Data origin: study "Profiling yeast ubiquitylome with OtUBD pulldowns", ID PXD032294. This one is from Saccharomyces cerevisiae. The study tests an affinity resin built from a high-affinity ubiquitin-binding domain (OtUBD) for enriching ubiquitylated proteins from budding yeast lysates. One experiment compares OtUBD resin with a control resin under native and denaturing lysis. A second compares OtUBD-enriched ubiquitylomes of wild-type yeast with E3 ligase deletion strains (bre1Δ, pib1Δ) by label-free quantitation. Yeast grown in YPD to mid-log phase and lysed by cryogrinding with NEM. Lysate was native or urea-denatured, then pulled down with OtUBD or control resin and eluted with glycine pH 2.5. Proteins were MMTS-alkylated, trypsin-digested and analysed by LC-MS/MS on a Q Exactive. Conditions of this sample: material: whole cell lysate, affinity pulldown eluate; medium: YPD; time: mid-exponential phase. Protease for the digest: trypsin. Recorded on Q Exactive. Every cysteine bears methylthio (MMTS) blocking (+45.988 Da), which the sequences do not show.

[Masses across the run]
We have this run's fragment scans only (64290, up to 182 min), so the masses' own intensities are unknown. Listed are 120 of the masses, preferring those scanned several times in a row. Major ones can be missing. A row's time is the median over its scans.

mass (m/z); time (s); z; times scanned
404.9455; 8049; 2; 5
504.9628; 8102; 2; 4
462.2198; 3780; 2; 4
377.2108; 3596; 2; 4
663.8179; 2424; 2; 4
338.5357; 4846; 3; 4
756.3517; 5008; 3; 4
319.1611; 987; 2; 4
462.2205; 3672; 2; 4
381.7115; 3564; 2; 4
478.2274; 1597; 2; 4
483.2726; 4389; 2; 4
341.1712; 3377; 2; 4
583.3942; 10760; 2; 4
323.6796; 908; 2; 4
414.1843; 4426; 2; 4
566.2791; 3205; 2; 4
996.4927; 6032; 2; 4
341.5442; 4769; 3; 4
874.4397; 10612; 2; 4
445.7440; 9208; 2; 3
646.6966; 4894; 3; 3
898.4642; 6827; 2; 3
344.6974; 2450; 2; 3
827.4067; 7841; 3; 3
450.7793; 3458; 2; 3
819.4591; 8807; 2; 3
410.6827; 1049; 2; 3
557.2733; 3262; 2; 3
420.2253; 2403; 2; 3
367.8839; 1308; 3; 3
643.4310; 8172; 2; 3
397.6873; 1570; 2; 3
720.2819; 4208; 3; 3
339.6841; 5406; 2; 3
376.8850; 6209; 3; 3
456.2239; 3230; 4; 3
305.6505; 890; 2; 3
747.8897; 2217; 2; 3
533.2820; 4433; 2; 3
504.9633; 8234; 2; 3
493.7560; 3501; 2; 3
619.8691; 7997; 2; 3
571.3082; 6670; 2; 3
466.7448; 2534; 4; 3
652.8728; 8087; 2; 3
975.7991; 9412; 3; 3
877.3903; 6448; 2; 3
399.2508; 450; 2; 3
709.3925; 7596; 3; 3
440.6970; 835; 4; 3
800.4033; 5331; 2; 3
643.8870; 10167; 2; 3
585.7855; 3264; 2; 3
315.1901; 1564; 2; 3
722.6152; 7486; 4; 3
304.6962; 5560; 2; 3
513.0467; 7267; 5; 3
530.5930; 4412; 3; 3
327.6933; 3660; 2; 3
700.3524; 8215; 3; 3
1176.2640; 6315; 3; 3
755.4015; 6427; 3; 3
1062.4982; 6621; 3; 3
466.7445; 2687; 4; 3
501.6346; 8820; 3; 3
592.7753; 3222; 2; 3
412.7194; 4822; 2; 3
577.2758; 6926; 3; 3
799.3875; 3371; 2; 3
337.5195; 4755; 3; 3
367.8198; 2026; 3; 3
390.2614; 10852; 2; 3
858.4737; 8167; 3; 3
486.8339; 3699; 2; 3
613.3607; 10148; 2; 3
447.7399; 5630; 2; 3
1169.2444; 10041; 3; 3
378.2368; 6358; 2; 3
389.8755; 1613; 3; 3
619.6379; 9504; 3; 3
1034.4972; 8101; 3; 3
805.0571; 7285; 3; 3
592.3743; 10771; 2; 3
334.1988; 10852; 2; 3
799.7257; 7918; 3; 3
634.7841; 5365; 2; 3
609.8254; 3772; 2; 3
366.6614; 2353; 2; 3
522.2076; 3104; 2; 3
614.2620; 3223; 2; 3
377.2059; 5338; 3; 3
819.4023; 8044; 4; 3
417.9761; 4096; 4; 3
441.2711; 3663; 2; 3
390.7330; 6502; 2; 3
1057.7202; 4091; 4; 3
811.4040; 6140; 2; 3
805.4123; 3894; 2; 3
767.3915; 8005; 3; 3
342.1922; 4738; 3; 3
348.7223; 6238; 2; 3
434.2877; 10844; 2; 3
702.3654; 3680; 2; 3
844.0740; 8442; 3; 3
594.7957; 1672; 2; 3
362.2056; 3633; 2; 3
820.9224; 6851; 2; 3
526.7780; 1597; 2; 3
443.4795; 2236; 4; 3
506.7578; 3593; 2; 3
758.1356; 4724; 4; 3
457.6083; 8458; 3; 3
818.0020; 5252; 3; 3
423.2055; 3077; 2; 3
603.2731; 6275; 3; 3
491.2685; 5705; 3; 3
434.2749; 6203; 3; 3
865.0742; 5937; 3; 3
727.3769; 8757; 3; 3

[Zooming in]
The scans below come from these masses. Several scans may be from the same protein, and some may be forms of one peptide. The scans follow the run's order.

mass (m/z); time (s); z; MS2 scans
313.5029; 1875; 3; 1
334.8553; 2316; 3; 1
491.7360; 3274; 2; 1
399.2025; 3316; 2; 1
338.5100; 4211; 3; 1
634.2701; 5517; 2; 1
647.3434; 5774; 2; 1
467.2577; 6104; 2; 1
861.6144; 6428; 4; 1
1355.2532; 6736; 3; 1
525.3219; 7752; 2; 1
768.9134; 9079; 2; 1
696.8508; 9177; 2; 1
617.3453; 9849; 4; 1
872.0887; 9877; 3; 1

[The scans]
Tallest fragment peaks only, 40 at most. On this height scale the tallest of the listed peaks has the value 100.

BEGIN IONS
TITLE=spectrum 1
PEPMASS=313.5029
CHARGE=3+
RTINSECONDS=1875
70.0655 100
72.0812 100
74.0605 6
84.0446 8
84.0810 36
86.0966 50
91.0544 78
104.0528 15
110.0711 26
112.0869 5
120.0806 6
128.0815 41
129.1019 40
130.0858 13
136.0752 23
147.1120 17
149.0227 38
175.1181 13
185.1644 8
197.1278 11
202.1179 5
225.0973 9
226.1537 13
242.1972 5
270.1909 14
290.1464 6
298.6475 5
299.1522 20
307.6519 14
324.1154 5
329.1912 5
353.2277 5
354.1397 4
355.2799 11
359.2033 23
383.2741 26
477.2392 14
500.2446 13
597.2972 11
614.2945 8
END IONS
Interpreted peaks:
| m/z | ion |
|---|---|
| 147.1120 | y1 |
| 74.0605 | y1²⁺ |
| 500.2446 | y4 |
| 597.2972 | y5 |
| 299.1522 | y5²⁺ |
| 129.1019 | y1-H2O |
| 130.0858 | y1-NH3 |
| 290.1464 | y5-H2O²⁺ |
| 197.1278 | VP internal |
| 225.0973 | SH internal |
| 354.1397 | SHE internal |
| 70.0655 | Imm-P |
| 72.0812 | Imm-V |
| 84.0446 | Imm-E-H2O |
| 84.0810 | Imm-K-NH3 |
| 86.0966 | Imm-L/I |
| 110.0711 | Imm-H |
Best hit: ELVPSHEK (highly likely, 90%)

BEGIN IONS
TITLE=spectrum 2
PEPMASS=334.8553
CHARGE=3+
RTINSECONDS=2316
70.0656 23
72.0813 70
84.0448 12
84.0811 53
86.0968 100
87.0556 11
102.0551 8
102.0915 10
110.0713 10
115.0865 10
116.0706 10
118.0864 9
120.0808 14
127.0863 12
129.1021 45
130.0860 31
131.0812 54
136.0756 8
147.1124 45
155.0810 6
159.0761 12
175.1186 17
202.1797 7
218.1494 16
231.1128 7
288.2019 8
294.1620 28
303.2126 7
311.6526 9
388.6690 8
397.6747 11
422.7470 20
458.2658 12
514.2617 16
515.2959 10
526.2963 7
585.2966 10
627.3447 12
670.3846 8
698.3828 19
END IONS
Interpreted peaks:
| m/z | ion |
|---|---|
| 147.1124 | y1 |
| 218.1494 | y2 |
| 422.7470 | y7²⁺ |
| 458.2658 | y8²⁺ |
| 159.0761 | b2 |
| 129.1021 | y1-H2O |
| 130.0860 | y1-NH3 |
| 131.0812 | a2 |
| 514.2617 | IRDE internal |
| 84.0448 | Imm-E-H2O |
| 84.0811 | Imm-K-NH3 |
| 86.0968 | Imm-L/I |
| 102.0551 | Imm-E |
Best hit: SAIRDEIAK (highly likely, 90%)

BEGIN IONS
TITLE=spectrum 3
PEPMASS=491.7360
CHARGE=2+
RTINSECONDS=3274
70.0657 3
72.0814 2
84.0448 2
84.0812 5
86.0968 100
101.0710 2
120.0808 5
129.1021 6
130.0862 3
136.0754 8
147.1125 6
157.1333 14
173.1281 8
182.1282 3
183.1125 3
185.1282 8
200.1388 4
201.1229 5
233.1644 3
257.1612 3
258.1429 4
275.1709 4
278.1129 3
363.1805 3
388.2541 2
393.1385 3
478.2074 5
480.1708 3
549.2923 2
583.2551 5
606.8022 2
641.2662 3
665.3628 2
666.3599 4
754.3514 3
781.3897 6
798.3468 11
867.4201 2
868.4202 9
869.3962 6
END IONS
Interpreted peaks:
| m/z | ion |
|---|---|
| 147.1125 | y1 |
| 583.2551 | y5 |
| 798.3468 | y7 |
| 185.1282 | b2 |
| 129.1021 | y1-H2O |
| 130.0862 | y1-NH3 |
| 157.1333 | a2 |
| 173.1281 | SI-CO internal |
| 183.1125 | SI-H2O internal |
| 201.1229 | SI internal |
| 84.0448 | Imm-Q-NH3 |
| 84.0812 | Imm-K-NH3 |
| 86.0968 | Imm-L/I |
| 101.0710 | Imm-Q |
Best hit: LASQCSSIK (highly likely, 90%)

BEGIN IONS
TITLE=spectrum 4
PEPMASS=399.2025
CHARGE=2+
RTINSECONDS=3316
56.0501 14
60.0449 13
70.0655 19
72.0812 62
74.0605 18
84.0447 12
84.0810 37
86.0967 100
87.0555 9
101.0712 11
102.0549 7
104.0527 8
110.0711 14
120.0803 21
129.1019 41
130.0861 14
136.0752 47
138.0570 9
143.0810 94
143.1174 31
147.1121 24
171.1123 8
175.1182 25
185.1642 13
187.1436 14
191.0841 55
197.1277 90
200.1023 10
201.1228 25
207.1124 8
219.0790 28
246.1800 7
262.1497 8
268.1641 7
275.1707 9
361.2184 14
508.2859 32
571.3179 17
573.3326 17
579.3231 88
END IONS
Interpreted peaks:
| m/z | ion |
|---|---|
| 175.1182 | y1 |
| 262.1497 | y2 |
| 361.2184 | y3 |
| 508.2859 | y4 |
| 579.3231 | y5 |
| 219.0790 | b2 |
| 60.0449 | a1 |
| 191.0841 | a2 |
| 72.0812 | Imm-V |
| 104.0527 | Imm-M |
| 120.0803 | Imm-F |
Best hit: SMAFVSR (almost certain, 99%)

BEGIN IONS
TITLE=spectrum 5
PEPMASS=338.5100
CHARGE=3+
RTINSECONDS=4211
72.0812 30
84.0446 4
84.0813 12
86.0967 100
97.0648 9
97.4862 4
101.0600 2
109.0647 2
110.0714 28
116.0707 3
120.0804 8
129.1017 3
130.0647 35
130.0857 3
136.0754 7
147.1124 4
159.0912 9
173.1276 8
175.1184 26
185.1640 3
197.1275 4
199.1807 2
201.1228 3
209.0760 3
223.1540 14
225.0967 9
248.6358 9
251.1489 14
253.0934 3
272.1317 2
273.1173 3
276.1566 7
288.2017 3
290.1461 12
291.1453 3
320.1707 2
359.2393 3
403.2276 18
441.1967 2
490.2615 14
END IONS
Interpreted peaks:
| m/z | ion |
|---|---|
| 175.1184 | y1 |
| 290.1461 | y2 |
| 403.2276 | y3 |
| 490.2615 | y4 |
| 251.1489 | b2 |
| 272.1317 | y2-H2O |
| 273.1173 | y2-NH3 |
| 320.1707 | b3-H2O |
| 223.1540 | a2 |
| 173.1276 | IS-CO internal |
| 201.1228 | IS internal |
| 86.0967 | Imm-L/I |
| 110.0714 | Imm-H |
| 159.0912 | Imm-W |
Best hit: HISWSIDR (almost certain, 99%)

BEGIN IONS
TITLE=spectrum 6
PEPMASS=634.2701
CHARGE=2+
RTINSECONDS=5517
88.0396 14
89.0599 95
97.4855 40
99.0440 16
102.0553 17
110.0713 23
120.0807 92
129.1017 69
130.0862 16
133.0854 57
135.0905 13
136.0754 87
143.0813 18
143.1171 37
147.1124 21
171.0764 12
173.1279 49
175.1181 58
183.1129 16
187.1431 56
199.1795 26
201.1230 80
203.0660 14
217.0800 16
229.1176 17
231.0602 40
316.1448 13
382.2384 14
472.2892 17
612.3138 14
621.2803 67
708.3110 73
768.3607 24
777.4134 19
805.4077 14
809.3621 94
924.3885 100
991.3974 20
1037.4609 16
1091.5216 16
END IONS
Interpreted peaks:
| m/z | ion |
|---|---|
| 175.1181 | y1 |
| 472.2892 | y4 |
| 621.2803 | y5 |
| 708.3110 | y6 |
| 809.3621 | y7 |
| 924.3885 | y8 |
| 1037.4609 | y9 |
| 231.0602 | b2 |
| 88.0396 | a1 |
| 203.0660 | a2 |
| 316.1448 | a3 |
Best hit: DDLDTSCSPIR (almost certain, 99%)

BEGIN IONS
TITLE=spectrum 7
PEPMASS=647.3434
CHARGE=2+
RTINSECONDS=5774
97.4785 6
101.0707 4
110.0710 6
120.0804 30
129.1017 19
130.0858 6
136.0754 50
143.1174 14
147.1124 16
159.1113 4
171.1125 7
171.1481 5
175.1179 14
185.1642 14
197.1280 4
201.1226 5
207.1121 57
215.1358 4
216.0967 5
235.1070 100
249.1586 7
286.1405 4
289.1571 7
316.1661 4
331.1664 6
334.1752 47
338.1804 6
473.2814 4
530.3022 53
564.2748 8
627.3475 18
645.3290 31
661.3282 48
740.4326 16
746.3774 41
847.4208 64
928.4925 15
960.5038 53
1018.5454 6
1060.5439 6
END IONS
Interpreted peaks:
| m/z | ion |
|---|---|
| 175.1179 | y1 |
| 289.1571 | y3 |
| 473.2814 | y5 |
| 530.3022 | y6 |
| 645.3290 | y7 |
| 746.3774 | y8 |
| 847.4208 | y9 |
| 960.5038 | y10 |
| 235.1070 | b2 |
| 334.1752 | b3 |
| 316.1661 | b3-H2O |
| 207.1121 | a2 |
| 143.1174 | IG-CO internal |
| 171.1125 | IG internal |
| 120.0804 | Imm-F |
Best hit: SFVLTTN(+0.98)GAIGGR (almost certain, 99%)

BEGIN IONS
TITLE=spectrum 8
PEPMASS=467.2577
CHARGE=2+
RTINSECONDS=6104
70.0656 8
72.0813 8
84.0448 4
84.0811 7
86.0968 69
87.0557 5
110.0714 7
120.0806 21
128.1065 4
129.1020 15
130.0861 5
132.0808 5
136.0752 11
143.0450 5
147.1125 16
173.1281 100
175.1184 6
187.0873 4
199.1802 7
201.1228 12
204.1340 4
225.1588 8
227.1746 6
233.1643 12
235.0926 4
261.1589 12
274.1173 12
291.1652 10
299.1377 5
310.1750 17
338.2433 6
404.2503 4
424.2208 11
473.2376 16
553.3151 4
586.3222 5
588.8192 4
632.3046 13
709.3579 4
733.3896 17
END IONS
Interpreted peaks:
| m/z | ion |
|---|---|
| 147.1125 | y1 |
| 310.1750 | y2 |
| 473.2376 | y3 |
| 586.3222 | y4 |
| 733.3896 | y5 |
| 201.1228 | b2 |
| 129.1020 | y1-H2O |
| 130.0861 | y1-NH3 |
| 173.1281 | a2 |
| 233.1643 | IF-CO internal |
| 261.1589 | IF internal |
| 424.2208 | FIY internal |
| 84.0811 | Imm-K-NH3 |
| 86.0968 | Imm-L/I |
| 120.0806 | Imm-F |
| 136.0752 | Imm-Y |
Best hit: SIFIYYK (almost certain, 99%)

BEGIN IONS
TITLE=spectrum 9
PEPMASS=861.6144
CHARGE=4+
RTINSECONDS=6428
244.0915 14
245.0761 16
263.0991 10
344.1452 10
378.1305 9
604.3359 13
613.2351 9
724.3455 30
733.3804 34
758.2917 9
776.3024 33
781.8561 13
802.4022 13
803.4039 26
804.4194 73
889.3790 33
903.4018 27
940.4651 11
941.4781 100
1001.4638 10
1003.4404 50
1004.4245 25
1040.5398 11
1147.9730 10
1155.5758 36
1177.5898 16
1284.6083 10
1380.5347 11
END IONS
Interpreted peaks:
| m/z | ion |
|---|---|
| 604.3359 | y5 |
| 733.3804 | y6 |
| 804.4194 | y7 |
| 941.4781 | y8 |
| 1040.5398 | y9 |
| 1155.5758 | y10 |
| 1284.6083 | y11 |
| 724.3455 | y12²⁺ |
| 781.8561 | y13²⁺ |
| 903.4018 | y15²⁺ |
| 613.2351 | b6 |
| 776.3024 | b7 |
| 889.3790 | b8 |
| 1003.4404 | b9 |
| 1380.5347 | b12 |
| 758.2917 | b7-H2O |
| 244.0915 | EN internal |
| 245.0761 | DE internal |
| 344.1452 | EDV internal |
| 378.1305 | FDD internal |
Best hit: AMGDHTYLNFDDEENEDYEDVHAENTTLR (almost certain, 99%)

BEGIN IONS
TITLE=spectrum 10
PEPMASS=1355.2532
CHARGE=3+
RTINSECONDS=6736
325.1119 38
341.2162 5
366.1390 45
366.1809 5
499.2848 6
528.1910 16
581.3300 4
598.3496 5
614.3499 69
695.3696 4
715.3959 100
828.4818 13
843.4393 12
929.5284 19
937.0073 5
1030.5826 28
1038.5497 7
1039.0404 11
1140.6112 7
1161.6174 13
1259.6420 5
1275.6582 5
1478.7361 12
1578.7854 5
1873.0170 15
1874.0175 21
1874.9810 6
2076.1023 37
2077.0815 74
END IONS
Interpreted peaks: none made
Best hit: none found

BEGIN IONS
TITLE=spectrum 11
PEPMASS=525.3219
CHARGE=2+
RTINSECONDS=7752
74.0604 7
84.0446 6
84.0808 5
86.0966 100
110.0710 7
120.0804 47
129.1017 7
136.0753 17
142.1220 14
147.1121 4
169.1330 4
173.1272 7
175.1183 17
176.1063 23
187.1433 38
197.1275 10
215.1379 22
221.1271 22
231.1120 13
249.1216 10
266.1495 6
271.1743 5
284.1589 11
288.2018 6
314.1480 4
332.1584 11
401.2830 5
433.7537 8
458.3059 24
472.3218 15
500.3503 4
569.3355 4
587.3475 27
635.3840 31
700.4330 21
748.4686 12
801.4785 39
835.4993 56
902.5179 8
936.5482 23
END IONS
Interpreted peaks:
| m/z | ion |
|---|---|
| 175.1183 | y1 |
| 288.2018 | y2 |
| 401.2830 | y3 |
| 472.3218 | y4 |
| 635.3840 | y5 |
| 748.4686 | y6 |
| 835.4993 | y7 |
| 936.5482 | y8 |
| 215.1379 | b2 |
| 271.1743 | y2-NH3 |
| 197.1275 | b2-H2O |
| 284.1589 | b3-H2O |
| 187.1433 | a2 |
| 74.0604 | Imm-T |
| 86.0966 | Imm-L/I |
| 136.0753 | Imm-Y |
Best hit: ITSLYALIR (almost certain, 99%)

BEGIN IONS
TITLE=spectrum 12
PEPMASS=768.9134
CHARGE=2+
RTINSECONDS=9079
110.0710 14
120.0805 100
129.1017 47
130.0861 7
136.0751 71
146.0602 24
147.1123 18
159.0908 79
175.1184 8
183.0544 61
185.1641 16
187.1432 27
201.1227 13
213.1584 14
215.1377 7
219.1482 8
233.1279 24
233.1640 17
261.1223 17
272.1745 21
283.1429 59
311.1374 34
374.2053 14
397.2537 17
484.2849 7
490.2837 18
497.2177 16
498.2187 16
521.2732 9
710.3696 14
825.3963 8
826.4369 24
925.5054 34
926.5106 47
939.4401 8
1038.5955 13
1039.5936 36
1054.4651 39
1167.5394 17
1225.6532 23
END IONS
Interpreted peaks:
| m/z | ion |
|---|---|
| 147.1123 | y1 |
| 397.2537 | y3 |
| 484.2849 | y4 |
| 826.4369 | y7 |
| 925.5054 | y8 |
| 1038.5955 | y9 |
| 311.1374 | b2 |
| 497.2177 | b3 |
| 129.1017 | y1-H2O |
| 130.0861 | y1-NH3 |
| 283.1429 | a2 |
| 185.1641 | IV-CO internal |
| 201.1227 | LS internal |
| 213.1584 | IV internal |
| 110.0710 | Imm-H |
| 120.0805 | Imm-F |
| 136.0751 | Imm-Y |
| 159.0908 | Imm-W |
| 926.5106 | y8 M+1 |
| 1039.5936 | y9 M+1 |
Best hit: FYWIVNDLSHLK as its M+2 isotope (almost certain, 99%)

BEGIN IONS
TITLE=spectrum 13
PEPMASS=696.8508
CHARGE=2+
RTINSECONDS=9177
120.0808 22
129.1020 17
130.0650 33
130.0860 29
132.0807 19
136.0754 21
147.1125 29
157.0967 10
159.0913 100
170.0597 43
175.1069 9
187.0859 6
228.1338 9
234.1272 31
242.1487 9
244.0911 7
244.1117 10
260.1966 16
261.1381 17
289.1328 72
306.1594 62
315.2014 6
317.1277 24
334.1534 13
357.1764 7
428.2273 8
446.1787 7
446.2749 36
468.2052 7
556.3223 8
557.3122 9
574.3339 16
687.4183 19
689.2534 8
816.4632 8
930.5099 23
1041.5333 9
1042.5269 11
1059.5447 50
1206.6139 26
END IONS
Interpreted peaks:
| m/z | ion |
|---|---|
| 147.1125 | y1 |
| 260.1966 | y2 |
| 446.2749 | y3 |
| 574.3339 | y4 |
| 687.4183 | y5 |
| 816.4632 | y6 |
| 930.5099 | y7 |
| 1059.5447 | y8 |
| 1206.6139 | y9 |
| 334.1534 | b2 |
| 129.1020 | y1-H2O |
| 130.0860 | y1-NH3 |
| 556.3223 | y4-H2O |
| 557.3122 | y4-NH3 |
| 1041.5333 | y8-H2O |
| 1042.5269 | y8-NH3 |
| 689.2534 | b5-NH3 |
| 306.1594 | a2 |
| 242.1487 | LQ internal |
| 244.0911 | EN internal |
| 357.1764 | NEL internal |
| 428.2273 | LQW internal |
| 120.0808 | Imm-F |
| 159.0913 | Imm-W |
Best hit: WFENELQWLK (almost certain, 99%)

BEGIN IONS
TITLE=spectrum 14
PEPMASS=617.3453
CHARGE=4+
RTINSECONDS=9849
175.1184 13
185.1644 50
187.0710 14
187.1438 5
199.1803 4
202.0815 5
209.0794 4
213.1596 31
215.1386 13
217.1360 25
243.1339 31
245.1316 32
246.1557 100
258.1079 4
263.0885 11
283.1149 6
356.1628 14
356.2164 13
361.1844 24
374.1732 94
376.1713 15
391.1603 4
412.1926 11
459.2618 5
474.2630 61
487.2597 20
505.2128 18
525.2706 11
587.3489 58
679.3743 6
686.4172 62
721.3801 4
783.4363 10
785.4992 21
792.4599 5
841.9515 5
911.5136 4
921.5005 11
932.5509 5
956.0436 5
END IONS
Interpreted peaks:
| m/z | ion |
|---|---|
| 175.1184 | y1 |
| 246.1557 | y2 |
| 361.1844 | y3 |
| 474.2630 | y4 |
| 587.3489 | y5 |
| 686.4172 | y6 |
| 932.5509 | y8 |
| 213.1596 | b2 |
| 679.3743 | b6 |
| 792.4599 | b7 |
| 921.5005 | b8 |
| 185.1644 | a2 |
| 187.0710 | DA internal |
| 187.1438 | IT-CO internal |
| 215.1386 | IT internal |
| 243.1339 | IE internal |
| 391.1603 | NEF internal |
Best hit: VLITDHIEKLENEFVVLLDAR (almost certain, 99%)

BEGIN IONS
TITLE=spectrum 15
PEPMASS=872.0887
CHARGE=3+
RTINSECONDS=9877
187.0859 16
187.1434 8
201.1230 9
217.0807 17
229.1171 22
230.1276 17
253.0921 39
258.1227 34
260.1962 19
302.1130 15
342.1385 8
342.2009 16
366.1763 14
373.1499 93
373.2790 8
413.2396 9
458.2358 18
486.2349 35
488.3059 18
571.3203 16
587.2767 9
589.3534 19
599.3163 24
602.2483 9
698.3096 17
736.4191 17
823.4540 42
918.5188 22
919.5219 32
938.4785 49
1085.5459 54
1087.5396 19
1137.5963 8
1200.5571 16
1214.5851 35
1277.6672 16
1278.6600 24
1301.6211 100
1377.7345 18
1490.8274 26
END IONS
Interpreted peaks:
| m/z | ion |
|---|---|
| 260.1962 | y2 |
| 373.2790 | y3 |
| 187.1434 | y3²⁺ |
| 488.3059 | y4 |
| 589.3534 | y5 |
| 736.4191 | y6 |
| 823.4540 | y7 |
| 938.4785 | y8 |
| 1085.5459 | y9 |
| 1214.5851 | y10 |
| 1301.6211 | y11 |
| 258.1227 | b2 |
| 373.1499 | b3 |
| 486.2349 | b4 |
| 599.3163 | b5 |
| 1200.5571 | b11 |
| 230.1276 | a2 |
| 458.2358 | a4 |
| 571.3203 | a5 |
| 201.1230 | IS internal |
| 217.0807 | SE internal |
| 229.1171 | DL internal |
| 302.1130 | WD internal |
| 342.2009 | DLL internal |
Best hit: AWDLLQSGSQNISEFDSFTDILK (highly likely, 90%)

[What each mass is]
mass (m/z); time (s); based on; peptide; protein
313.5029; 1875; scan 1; ELVPSHEK; CDC53
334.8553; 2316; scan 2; SAIRDEIAK; RPN12
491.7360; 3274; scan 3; LASQCSSIK; FRE1
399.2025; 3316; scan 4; SMAFVSR; FRE1
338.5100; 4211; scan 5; HISWSIDR; CDC50
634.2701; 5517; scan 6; DDLDTSCSPIR; CDC50
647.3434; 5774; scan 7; SFVLTTN(+0.98)GAIGGR; CDC50
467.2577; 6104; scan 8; SIFIYYK; CDC50
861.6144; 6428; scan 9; AMGDHTYLNFDDEENEDYEDVHAENTTLR; CDC50
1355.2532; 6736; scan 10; not assigned; -
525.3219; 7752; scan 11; ITSLYALIR; CDC53
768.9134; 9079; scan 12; FYWIVNDLSHLK as its M+2 isotope; FRE1
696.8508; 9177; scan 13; WFENELQWLK; FRE1
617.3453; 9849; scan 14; VLITDHIEKLENEFVVLLDAR; CDC53
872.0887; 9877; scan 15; AWDLLQSGSQNISEFDSFTDILK; RPN12

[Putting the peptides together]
- Scans 1, 11 and 14: 3 peptides of Cell division control protein 53 (CDC53, Q12018). These scans cover residues 286-306, 311-319 and 578-585 of its 815 residues.
- Scans 2 and 15: 2 peptides of 26S proteasome regulatory subunit RPN12 (RPN12, P32496). These scans cover residues 160-191 of its 274 residues.
- Scans 3, 4, 12 and 13: 4 peptides of Ferric/cupric reductase transmembrane component 1 (FRE1, P32791). These scans cover residues 79-87, 250-256 and 562-583 of its 686 residues.
- Scans 5, 6, 7, 8 and 9: 5 peptides of Phospholipid-transporting ATPase accessory subunit CDC50 (CDC50, P25656). These scans cover residues 136-142, 170-180, 221-228, 316-328 and 360-388 of its 391 residues.